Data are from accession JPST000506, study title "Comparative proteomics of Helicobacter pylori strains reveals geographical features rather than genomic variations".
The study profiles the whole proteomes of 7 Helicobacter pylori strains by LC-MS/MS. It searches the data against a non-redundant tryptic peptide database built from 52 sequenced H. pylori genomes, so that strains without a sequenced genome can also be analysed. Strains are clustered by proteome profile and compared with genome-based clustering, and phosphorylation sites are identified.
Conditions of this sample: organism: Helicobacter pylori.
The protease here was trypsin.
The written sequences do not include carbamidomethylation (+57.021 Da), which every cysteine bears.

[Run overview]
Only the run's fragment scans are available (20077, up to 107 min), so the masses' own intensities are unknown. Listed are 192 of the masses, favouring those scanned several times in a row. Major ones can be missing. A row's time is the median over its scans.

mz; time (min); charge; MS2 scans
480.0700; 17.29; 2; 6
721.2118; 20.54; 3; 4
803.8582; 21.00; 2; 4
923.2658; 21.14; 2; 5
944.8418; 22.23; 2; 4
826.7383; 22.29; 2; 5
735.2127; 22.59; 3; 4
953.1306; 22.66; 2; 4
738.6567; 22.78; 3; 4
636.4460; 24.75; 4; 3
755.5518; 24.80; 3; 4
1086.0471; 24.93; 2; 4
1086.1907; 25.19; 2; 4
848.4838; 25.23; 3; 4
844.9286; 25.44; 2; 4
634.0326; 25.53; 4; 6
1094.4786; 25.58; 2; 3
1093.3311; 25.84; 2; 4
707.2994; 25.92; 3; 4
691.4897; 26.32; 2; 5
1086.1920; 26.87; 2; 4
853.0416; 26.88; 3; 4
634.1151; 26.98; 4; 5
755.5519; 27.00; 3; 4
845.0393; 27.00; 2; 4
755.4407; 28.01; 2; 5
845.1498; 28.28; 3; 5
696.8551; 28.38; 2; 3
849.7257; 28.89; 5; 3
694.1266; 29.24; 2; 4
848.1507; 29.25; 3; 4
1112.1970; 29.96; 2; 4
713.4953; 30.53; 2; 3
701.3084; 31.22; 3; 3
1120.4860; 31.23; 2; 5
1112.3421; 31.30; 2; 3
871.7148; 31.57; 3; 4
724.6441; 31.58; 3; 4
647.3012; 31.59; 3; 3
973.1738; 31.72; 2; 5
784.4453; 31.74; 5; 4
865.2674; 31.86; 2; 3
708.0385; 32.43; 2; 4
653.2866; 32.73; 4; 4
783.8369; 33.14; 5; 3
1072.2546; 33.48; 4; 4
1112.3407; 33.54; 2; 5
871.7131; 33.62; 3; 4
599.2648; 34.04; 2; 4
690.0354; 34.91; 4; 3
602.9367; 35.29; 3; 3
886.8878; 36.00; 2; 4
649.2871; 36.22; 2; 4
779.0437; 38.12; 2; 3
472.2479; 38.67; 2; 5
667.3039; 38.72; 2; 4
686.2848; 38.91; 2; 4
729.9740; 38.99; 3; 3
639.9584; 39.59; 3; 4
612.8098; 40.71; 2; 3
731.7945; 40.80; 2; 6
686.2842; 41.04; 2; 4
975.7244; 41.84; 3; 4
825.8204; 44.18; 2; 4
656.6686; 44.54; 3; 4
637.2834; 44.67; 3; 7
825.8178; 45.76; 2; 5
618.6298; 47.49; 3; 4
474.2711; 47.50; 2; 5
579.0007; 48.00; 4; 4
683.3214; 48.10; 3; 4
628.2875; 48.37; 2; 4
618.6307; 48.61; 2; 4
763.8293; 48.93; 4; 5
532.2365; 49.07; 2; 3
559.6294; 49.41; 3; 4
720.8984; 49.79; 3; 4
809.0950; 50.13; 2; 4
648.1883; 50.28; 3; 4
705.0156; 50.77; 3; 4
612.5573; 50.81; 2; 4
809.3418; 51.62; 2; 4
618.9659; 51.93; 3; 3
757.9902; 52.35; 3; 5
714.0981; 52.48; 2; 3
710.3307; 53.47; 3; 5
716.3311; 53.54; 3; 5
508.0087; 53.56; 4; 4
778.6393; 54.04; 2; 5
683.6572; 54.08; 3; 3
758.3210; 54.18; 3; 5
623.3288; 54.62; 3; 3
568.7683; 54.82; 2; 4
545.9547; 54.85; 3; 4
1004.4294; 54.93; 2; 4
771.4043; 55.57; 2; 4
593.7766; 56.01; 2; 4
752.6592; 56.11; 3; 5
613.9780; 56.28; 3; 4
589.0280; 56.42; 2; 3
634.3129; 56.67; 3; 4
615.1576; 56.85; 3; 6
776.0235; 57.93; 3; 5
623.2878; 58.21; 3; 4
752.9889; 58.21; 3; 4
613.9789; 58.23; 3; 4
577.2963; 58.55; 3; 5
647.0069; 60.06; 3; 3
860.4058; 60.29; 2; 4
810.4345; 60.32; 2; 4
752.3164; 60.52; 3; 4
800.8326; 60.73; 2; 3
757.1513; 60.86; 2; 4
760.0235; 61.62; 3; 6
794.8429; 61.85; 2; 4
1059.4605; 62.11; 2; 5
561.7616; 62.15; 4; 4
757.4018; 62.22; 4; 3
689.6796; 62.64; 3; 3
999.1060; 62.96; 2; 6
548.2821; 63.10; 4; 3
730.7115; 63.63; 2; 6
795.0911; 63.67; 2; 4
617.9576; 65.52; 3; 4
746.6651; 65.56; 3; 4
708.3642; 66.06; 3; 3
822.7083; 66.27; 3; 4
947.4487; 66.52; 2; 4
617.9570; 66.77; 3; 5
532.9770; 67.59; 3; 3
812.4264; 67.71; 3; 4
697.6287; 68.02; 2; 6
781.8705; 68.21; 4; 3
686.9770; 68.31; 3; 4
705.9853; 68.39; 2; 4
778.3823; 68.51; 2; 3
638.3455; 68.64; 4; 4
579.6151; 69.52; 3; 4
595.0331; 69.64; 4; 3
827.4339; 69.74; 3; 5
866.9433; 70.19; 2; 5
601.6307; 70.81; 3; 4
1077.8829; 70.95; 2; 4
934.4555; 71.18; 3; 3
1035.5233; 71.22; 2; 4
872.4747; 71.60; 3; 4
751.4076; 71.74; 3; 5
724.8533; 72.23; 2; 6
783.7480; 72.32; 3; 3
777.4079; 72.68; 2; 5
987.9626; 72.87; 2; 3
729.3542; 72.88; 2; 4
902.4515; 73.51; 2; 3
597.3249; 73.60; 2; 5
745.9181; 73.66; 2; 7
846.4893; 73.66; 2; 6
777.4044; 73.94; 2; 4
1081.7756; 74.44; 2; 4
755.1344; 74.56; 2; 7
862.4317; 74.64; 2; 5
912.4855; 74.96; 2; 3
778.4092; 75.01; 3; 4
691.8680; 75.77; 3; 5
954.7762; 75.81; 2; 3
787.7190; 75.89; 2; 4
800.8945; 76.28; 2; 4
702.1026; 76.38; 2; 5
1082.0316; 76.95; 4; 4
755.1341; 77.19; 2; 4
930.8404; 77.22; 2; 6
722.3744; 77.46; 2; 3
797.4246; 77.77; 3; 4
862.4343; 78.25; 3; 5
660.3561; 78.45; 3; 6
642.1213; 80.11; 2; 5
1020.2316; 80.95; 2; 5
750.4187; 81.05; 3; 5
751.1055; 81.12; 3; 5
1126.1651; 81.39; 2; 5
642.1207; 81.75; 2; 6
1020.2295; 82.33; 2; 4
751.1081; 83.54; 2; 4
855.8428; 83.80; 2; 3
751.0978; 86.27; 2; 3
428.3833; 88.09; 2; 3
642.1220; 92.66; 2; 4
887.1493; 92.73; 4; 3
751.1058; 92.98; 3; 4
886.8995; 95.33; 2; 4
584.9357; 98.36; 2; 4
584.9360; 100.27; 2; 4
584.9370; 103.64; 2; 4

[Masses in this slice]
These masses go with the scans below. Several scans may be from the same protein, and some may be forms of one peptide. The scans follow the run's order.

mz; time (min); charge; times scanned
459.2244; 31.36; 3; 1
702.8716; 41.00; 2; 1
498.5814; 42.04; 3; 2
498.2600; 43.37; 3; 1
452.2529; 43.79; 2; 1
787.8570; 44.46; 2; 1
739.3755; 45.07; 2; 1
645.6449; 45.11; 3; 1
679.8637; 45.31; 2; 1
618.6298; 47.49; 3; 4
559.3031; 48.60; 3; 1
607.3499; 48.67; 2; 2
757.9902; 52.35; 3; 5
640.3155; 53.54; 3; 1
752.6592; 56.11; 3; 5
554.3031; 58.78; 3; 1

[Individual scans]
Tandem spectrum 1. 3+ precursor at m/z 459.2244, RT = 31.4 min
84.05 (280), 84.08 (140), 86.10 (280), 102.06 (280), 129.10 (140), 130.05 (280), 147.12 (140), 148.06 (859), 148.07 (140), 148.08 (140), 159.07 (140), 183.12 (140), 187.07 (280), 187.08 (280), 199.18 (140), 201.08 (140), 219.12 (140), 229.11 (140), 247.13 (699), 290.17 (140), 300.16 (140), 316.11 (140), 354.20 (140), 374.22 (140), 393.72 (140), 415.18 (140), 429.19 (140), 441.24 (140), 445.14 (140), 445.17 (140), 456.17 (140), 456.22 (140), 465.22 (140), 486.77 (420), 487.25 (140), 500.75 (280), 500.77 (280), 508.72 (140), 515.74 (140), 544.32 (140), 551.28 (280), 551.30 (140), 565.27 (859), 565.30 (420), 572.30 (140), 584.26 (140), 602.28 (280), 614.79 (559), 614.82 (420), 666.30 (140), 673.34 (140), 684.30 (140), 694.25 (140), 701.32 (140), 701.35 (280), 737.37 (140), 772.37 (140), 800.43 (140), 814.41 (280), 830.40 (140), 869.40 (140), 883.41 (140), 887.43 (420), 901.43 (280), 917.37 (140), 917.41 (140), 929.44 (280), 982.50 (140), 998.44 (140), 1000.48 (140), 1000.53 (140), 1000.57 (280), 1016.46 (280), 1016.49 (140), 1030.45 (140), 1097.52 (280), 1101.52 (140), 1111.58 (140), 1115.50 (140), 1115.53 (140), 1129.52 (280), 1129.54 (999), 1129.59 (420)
Fragment annotation:
- imm L/I, 86.10
- imm E, 102.06
- b2++, 129.10
- y1, 148.06
- y2-H2O, 229.11
- y2, 247.13
- int(DAE), 316.11
- int(DAEV), 415.18
- y4-H2O, 429.19
- b8-H2O++, 456.22
- b8++, 465.22
- b4, 487.25
- b9++, 500.75
- b10++, 565.27
- b5-H2O, 584.26
- b5, 602.28
- b11++, 614.79
- b6-NH3, 684.30
- b6, 701.35
- b7, 814.41
- b8, 929.44
- b9-H2O, 982.50
- b9, 1000.48
- b10, 1129.54
Putative peptide: KKDDDVIDAEVE
Assignment confidence: 0.99

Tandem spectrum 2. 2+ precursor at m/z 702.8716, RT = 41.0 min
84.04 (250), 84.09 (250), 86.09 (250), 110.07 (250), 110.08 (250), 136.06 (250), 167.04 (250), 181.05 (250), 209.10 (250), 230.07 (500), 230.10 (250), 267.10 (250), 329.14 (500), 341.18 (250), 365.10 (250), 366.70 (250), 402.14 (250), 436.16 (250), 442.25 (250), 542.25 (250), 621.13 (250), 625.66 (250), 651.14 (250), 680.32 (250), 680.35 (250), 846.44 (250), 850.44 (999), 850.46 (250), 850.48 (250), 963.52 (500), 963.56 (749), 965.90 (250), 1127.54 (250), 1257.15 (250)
Fragment annotation:
- b2, 230.07
- y7, 680.32
- y9, 850.44
- y10, 963.52
Putative peptide: NDVLIGISTSGNSK
Assignment confidence: 0.90

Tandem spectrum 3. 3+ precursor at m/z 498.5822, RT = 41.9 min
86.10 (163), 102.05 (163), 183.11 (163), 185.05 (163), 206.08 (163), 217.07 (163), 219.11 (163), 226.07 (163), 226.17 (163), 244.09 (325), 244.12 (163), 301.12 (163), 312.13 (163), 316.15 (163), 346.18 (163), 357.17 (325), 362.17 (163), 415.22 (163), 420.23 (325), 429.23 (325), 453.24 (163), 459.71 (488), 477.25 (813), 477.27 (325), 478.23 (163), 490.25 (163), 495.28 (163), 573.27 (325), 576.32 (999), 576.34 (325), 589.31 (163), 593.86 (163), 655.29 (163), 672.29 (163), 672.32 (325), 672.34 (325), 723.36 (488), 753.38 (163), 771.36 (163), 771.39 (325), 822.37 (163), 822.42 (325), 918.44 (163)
Fragment annotation:
- imm L/I, 86.10
- b2, 244.09
- int(SEV), 316.15
- int(VVM[Oxidation]), 346.18
- b3, 357.17
- int(SEVV), 415.22
- int(ISEV), 429.23
- y5, 477.25
- y6, 576.32
- b6-NH3, 655.29
- b6, 672.32
- b7-H2O, 753.38
- b7, 771.39
- y8, 822.42
Putative peptide: NEISEVVM[Oxidation]VGGSTR
Assignment confidence: 0.90

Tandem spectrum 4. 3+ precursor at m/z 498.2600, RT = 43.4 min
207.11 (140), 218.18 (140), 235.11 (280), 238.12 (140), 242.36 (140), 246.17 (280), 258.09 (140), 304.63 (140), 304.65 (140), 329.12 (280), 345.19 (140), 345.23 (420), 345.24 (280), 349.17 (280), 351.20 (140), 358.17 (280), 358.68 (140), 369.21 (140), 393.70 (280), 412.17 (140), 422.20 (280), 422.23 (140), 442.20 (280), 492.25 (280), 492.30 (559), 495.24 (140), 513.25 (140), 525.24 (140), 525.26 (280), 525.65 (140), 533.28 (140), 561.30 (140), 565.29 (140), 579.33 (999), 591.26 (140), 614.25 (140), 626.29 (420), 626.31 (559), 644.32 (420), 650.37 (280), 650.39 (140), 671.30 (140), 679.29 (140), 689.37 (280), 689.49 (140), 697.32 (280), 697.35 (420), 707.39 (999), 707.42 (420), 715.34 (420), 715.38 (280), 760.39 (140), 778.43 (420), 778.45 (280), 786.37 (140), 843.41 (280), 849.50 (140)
Fragment annotation:
- int(SF), 235.11
- b2, 258.09
- b3, 329.12
- y7-H2O++, 345.19
- y3, 345.23
- precursor-H2O+++, 492.25
- y4, 492.30
- y5-H2O, 561.30
- y5, 579.33
- b6-H2O, 626.29
- b6, 644.32
- y6, 650.37
- y7-H2O, 689.37
- b7-H2O, 697.32
- y7, 707.39
- b7, 715.34
- y8, 778.43
- b8, 786.37
- b9, 843.41
Putative peptide: PCALTTAAGASFVAR
Assignment confidence: 0.99

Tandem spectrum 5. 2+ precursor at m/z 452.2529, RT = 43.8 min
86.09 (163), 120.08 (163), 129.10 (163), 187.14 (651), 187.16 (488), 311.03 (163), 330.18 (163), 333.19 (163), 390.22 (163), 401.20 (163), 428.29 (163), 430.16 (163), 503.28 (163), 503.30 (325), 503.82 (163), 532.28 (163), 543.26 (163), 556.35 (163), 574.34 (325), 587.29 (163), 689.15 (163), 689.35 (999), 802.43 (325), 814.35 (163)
Fragment annotation:
- imm L/I, 86.09
- y2, 333.19
- y3, 390.22
- b4, 401.20
- y4, 503.30
- y5, 574.34
- y6, 689.35
- y7, 802.43
Putative peptide: TIDALGWK
Assignment confidence: 0.98

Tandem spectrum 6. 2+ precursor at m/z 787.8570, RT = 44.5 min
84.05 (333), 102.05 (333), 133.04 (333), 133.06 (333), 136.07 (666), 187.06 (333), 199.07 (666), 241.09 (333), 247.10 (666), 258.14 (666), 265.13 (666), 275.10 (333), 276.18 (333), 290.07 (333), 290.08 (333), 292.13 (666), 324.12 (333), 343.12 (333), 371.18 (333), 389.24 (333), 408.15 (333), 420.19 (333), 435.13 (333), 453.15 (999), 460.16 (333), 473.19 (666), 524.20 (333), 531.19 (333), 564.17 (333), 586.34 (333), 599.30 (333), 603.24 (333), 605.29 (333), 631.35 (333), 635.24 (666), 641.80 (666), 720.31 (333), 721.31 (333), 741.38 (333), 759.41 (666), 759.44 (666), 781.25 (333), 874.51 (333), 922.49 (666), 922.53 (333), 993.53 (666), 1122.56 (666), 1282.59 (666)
Fragment annotation:
- y2-H2O, 258.14
- b2-H2O, 275.10
- y3, 389.24
- b3-H2O, 435.13
- b3, 453.15
- b4-H2O, 564.17
- y10++, 641.80
- y6, 759.41
- y7, 922.49
- y8, 993.53
- y9, 1122.56
- y10, 1282.59
Putative peptide: EYCEAYQEIIEK
Assignment confidence: 0.99

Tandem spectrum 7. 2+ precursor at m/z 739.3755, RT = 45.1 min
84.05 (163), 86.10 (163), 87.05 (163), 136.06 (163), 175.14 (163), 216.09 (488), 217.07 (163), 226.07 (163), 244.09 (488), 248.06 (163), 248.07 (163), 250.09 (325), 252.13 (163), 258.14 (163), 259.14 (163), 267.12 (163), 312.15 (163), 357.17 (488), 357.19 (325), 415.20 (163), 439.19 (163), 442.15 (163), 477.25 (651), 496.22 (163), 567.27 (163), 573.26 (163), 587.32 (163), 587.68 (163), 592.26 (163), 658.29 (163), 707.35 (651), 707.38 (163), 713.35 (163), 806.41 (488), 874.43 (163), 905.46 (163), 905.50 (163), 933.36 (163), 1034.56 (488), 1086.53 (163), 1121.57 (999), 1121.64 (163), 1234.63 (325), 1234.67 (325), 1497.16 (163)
Fragment annotation:
- imm L/I, 86.10
- a1, 87.05
- y2-NH3, 259.14
- y5, 477.25
- y7, 707.35
- y8, 806.41
- y9, 905.50
- y11, 1121.57
- y12, 1234.63
Putative peptide: NEISEVVMVGGSTR
Assignment confidence: 0.90

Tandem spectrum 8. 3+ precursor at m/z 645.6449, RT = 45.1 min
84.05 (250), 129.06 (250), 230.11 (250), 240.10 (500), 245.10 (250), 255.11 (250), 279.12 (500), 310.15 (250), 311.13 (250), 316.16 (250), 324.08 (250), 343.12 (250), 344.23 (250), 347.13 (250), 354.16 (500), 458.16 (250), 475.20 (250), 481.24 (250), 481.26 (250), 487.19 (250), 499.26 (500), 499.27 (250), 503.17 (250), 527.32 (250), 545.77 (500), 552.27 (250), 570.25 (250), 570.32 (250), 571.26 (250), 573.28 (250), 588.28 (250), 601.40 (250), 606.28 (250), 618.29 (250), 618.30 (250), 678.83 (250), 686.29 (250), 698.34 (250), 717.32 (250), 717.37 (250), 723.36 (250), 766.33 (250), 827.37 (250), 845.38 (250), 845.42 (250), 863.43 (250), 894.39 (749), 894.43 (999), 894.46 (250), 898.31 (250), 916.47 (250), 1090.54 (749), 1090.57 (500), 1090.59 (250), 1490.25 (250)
Fragment annotation:
- a2, 230.11
- b2-H2O, 240.10
- int(QAQM[Oxidation]), 475.20
- b4-H2O, 481.24
- b4, 499.26
- y9++, 545.77
- b5-H2O, 552.27
- y5, 618.30
- b6, 698.34
- b7-H2O, 827.37
- b7, 845.38
- y7, 894.43
- y9, 1090.54
Putative peptide: EQLQAQM[Oxidation]PVFEDELNK
Assignment confidence: 0.90

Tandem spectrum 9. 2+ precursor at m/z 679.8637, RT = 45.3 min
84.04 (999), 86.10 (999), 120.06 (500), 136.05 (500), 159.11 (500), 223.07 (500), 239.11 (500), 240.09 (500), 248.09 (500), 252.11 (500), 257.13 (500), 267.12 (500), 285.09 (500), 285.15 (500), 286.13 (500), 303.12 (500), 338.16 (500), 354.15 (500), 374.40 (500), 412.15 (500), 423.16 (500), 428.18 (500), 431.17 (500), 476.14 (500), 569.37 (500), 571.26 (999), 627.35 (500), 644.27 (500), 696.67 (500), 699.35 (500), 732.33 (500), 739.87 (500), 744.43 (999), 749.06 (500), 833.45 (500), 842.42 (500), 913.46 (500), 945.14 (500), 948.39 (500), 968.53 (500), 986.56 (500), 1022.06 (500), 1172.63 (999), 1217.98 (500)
Fragment annotation:
- imm E-H2O, 84.04
- imm L/I, 86.10
- y11-H2O++, 627.35
- y6, 744.43
- y8-H2O, 968.53
- y8, 986.56
- y10, 1172.63
Putative peptide: SVGELEQQIDLK
Assignment confidence: 0.90

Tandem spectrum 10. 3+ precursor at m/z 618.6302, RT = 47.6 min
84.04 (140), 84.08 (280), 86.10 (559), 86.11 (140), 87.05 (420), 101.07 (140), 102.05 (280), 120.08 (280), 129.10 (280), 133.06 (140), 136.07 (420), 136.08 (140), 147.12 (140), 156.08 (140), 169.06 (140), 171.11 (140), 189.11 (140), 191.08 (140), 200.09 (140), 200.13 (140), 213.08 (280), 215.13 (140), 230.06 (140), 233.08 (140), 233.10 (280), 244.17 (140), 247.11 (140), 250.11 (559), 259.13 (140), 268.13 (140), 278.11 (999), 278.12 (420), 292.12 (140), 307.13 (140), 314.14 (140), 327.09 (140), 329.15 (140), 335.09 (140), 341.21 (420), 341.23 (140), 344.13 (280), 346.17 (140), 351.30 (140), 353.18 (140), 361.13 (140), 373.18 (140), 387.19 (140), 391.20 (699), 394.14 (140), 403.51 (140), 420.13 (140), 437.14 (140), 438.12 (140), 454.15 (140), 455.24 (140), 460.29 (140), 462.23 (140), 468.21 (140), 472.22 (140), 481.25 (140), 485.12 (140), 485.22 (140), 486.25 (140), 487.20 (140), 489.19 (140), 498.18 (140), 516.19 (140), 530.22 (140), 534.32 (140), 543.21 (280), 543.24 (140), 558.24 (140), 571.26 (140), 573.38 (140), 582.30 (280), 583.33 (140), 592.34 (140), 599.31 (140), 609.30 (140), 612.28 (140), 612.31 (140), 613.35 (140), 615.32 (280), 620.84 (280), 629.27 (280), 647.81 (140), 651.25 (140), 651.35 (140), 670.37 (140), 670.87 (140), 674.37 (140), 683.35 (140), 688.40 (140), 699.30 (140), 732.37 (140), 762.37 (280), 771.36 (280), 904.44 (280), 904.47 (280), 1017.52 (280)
Fragment annotation:
- imm K-NH3, 84.08
- imm L/I, 86.10
- a1, 87.05
- imm E, 102.05
- imm F, 120.08
- imm Y, 136.07
- y2, 247.11
- b2, 278.11
- y3-NH3, 344.13
- b3, 391.20
- int(IAFK), 460.29
- b4, 462.23
- int(KLDE), 486.25
- int(LDEE), 487.20
- y5-NH3, 543.21
- b5, 609.30
- b10++, 612.31
- b11++, 647.81
- b12++, 683.35
Putative peptide: NYIAFKLDEEAAQNNN
Assignment confidence: 0.98

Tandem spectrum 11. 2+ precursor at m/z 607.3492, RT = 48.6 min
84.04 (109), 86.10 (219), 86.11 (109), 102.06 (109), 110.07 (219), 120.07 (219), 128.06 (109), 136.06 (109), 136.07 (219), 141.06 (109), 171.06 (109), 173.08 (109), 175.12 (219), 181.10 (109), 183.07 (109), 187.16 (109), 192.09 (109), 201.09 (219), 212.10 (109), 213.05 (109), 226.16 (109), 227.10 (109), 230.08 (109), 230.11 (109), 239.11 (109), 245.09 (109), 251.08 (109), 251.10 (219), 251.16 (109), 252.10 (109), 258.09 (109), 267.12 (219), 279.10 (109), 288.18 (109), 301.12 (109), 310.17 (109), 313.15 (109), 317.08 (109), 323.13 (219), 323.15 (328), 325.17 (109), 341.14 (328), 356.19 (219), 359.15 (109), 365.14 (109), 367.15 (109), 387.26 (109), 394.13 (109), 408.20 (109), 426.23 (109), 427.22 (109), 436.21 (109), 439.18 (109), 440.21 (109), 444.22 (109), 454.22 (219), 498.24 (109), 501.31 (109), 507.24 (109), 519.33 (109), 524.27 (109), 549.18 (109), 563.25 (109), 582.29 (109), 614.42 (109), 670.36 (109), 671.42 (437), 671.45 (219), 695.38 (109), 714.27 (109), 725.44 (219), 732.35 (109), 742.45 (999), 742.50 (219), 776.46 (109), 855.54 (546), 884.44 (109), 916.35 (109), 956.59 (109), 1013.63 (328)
Fragment annotation:
- imm L/I, 86.10
- a1, 102.06
- y1, 175.12
- b2, 201.09
- a3, 230.11
- int(AGLN), 356.19
- b4, 359.15
- b5-H2O, 454.22
- y4, 501.31
- b7-H2O, 582.29
- y6, 671.42
- b8-H2O, 695.38
- y7-NH3, 725.44
- y7, 742.45
- y8, 855.54
- y9, 956.59
Putative peptide: EAGTIAGLNVLR
Assignment confidence: 0.99

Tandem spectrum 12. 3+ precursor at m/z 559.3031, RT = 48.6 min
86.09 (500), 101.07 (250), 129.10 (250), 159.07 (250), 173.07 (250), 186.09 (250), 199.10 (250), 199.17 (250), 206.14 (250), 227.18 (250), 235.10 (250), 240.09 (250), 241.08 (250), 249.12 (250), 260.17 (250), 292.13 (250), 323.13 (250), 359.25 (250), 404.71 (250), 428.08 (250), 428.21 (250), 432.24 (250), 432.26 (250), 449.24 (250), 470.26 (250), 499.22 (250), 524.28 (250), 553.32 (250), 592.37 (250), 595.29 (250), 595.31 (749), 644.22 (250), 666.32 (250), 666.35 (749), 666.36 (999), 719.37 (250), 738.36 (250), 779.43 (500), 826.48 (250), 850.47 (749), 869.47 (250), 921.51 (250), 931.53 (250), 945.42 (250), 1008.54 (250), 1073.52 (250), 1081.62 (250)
Fragment annotation:
- imm L/I, 86.09
- b2, 227.18
- int(PTSAA), 428.21
- y4, 432.24
- b4, 470.26
- y5, 595.31
- y6, 666.35
- b7-NH3, 738.36
- y7, 779.43
- y8, 850.47
- y9, 921.51
- y10, 1008.54
Putative peptide: IINEPTSAALAYGLDK
Assignment confidence: 0.99

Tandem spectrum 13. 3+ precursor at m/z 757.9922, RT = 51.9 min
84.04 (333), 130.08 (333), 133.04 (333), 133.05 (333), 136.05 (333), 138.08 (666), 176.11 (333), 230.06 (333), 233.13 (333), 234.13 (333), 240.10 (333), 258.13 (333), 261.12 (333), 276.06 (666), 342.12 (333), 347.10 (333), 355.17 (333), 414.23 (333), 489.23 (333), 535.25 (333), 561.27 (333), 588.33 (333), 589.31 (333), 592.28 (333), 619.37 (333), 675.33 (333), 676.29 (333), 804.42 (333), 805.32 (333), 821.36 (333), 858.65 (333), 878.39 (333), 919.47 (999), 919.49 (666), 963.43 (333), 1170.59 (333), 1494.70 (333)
Fragment annotation:
- b2, 276.06
- y4-NH3, 414.23
- y6, 675.33
- y15++, 878.39
- y8, 919.47
- y17++, 963.43
Putative peptide: CDAGIM[Oxidation]ISAS[Phospho]HNPFEDNGIK
Assignment confidence: 0.35
Alternatives: CDAGIM[Oxidation]IS[Phospho]ASHNPFEDNGIK (prob. 0.25)
These differ only in where the modification sits.

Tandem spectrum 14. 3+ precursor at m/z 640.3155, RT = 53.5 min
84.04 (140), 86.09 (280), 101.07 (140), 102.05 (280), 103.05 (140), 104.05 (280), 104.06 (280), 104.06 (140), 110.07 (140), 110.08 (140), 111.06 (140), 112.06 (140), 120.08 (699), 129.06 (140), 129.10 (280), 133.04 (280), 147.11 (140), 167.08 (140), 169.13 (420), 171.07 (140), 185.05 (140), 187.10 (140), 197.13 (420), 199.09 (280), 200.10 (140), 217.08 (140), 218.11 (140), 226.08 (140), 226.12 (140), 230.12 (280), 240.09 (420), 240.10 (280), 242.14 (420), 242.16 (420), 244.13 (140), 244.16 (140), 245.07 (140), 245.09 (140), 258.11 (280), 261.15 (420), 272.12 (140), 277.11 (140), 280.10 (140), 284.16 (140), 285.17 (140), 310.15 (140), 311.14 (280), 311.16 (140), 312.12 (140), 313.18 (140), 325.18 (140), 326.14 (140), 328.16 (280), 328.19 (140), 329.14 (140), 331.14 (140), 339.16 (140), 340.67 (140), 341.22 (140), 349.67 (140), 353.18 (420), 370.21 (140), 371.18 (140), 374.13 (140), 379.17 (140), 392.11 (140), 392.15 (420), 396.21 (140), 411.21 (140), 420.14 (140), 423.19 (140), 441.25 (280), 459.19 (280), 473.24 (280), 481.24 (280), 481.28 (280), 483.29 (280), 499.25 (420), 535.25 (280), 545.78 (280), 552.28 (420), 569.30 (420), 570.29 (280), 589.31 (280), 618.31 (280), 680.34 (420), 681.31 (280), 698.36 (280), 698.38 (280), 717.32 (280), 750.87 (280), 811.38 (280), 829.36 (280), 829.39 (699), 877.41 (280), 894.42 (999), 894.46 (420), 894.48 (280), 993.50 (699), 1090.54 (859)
Against scan 8, the neutral mass is about 15.99 Da lighter. Shared peaks include scan 8's b4, y5, y7, y9 and y9++. Shifted by that mass: that scan's b7 to 829.39.
Fragment annotation:
- imm L/I, 86.09
- a2, 230.12
- b2-H2O, 240.10
- y2-NH3, 244.13
- b2, 258.11
- y2, 261.15
- int(QAQ), 328.16
- b3-H2O, 353.18
- int(QLQ), 370.21
- int(QLQA), 441.25
- int(PVFE), 473.24
- b4-H2O, 481.24
- b4, 499.25
- y9++, 545.78
- b5-H2O, 552.28
- b5, 570.29
- y5, 618.31
- b6-H2O, 680.34
- b6, 698.36
- b7-H2O, 811.38
- b7, 829.39
- y7-NH3, 877.41
- y7, 894.42
- y8, 993.50
- y9, 1090.54
Putative peptide: EQLQAQMPVFEDELNK
Assignment confidence: 0.99

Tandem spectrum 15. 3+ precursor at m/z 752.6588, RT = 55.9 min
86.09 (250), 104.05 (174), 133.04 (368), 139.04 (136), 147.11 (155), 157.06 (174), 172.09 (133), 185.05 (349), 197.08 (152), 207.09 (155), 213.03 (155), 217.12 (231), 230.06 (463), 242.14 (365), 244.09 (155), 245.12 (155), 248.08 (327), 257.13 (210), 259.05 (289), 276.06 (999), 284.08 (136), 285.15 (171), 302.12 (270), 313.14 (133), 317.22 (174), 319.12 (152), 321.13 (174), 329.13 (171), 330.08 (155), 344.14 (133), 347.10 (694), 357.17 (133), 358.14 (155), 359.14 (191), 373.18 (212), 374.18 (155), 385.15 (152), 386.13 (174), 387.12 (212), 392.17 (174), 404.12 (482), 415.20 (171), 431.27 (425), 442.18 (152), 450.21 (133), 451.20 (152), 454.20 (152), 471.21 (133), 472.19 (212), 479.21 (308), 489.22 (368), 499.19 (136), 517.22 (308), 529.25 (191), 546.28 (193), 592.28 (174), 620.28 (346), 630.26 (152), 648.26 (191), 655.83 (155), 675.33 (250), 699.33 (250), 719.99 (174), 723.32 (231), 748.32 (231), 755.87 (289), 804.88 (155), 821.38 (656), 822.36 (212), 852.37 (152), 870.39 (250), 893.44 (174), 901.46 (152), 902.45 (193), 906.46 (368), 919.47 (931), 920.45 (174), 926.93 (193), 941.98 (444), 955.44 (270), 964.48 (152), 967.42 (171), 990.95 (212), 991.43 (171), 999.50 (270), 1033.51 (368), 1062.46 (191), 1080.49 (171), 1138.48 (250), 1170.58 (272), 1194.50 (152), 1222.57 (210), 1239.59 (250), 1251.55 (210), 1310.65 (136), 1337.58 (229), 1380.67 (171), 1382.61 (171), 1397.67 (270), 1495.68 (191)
Fragment annotation:
- a1, 133.04
- a2, 248.08
- b2, 276.06
- y3, 317.22
- b3, 347.10
- b4, 404.12
- y4, 431.27
- a5, 489.22
- b5-H2O, 499.19
- b5, 517.22
- y5, 546.28
- y11-H3PO4++, 620.28
- b6, 648.26
- y12-H3PO4++, 655.83
- y6, 675.33
- y13-H3PO4++, 699.33
- precursor-H3PO4+++, 719.99
- y13++, 748.32
- y14-H3PO4++, 755.87
- y14++, 804.88
- y15-H3PO4++, 821.38
- y15++, 870.39
- y8-H2O, 901.46
- y17-H3PO4++, 906.46
- y8, 919.47
- y16++, 926.93
- y18-H3PO4++, 941.98
- y17++, 955.44
- y18++, 990.95
- y9, 1033.51
- y10, 1170.58
- y11-H3PO4, 1239.59
- y12-H3PO4, 1310.65
- y11, 1337.58
- y13-H3PO4, 1397.67
Putative peptide: CDAGIMISAS[Phospho]HNPFEDNGIK
Assignment confidence: 0.65
Alternatives: CDAGIMIS[Phospho]ASHNPFEDNGIK (prob. 0.35)
These differ only in where the modification sits.

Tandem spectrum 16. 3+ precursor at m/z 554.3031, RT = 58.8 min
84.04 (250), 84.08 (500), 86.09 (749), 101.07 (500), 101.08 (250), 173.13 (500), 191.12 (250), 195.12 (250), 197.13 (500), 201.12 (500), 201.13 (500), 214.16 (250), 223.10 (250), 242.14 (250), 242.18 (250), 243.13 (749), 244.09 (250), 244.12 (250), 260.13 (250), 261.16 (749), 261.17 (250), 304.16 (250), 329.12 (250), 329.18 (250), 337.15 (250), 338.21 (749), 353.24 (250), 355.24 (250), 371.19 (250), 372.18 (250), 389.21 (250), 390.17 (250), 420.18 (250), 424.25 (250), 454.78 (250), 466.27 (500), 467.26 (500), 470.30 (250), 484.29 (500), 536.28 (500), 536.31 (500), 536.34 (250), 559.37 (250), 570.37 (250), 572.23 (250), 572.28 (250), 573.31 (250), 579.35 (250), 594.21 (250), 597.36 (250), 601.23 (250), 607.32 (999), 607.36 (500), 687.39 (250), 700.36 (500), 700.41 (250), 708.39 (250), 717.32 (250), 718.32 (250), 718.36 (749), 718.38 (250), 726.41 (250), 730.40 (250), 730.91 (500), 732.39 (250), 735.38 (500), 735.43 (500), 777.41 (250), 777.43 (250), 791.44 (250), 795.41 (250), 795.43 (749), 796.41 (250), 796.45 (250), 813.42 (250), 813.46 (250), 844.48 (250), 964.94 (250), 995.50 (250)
Fragment annotation:
- imm E-H2O, 84.04
- imm K-NH3, 84.08
- a2, 214.16
- y4-NH3++, 260.13
- y5++, 304.16
- int(SLQ), 329.18
- b3-NH3, 338.21
- b3, 355.24
- y3-NH3, 372.18
- y3, 389.21
- b4-H2O, 466.27
- y4, 536.28
- b5-H2O, 579.35
- b5, 597.36
- y5, 607.32
- b6-H2O, 708.39
- y6-NH3, 718.36
- b6, 726.41
- y6, 735.38
- b7-H2O, 795.43
- b7-NH3, 796.41
Putative peptide: QLIELESLQAFQNK
Assignment confidence: 0.99

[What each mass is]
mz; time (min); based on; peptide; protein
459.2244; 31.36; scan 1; KKDDDVIDAEVE; dnaK
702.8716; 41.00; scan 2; NDVLIGISTSGNSK; gmhA
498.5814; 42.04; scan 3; NEISEVVM[Oxidation]VGGSTR; dnaK
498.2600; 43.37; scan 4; PCALTTAAGASFVAR; korB
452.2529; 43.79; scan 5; TIDALGWK; korB
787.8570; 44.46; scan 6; EYCEAYQEIIEK; korB
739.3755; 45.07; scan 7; NEISEVVMVGGSTR; dnaK
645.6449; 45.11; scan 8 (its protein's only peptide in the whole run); EQLQAQM[Oxidation]PVFEDELNK; ATP F0F1 synthase subunit B (A0ABD7CD05) (rests on one peptide)
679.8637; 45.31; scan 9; SVGELEQQIDLK; a variant or close relative of serS
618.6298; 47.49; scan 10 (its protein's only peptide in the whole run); NYIAFKLDEEAAQNNN; yajC (rests on one peptide)
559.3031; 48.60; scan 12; IINEPTSAALAYGLDK; dnaK
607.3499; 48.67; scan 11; EAGTIAGLNVLR; dnaK
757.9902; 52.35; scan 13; CDAGIM[Oxidation]ISAS[Phospho]HNPFEDNGIK (only a guess); glmM, if the peptide is right
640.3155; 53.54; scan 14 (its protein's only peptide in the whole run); EQLQAQMPVFEDELNK; ATP F0F1 synthase subunit B (A0ABD7CD05) (rests on one peptide)
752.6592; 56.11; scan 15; CDAGIMISAS[Phospho]HNPFEDNGIK (site uncertain); glmM
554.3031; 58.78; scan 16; QLIELESLQAFQNK; a variant or close relative of serS

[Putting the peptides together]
- Scans 1, 3, 7, 11 and 12: 4 peptides of Chaperone protein DnaK (dnaK, P55994). These scans cover residues 155-182, 326-339 and 609-620 of its 620 residues.
- Scans 4, 5 and 6: 3 peptides of 2-oxoglutarate ferredoxin oxidoreductase subunit beta (korB, A0A024BZG2). These scans cover residues 34-41, 157-171 and 257-268 of its 273 residues.
- Scans 9 and 16: 2 peptides of Serine--tRNA ligase (serS, A0ABD7CET9) or of its close relatives.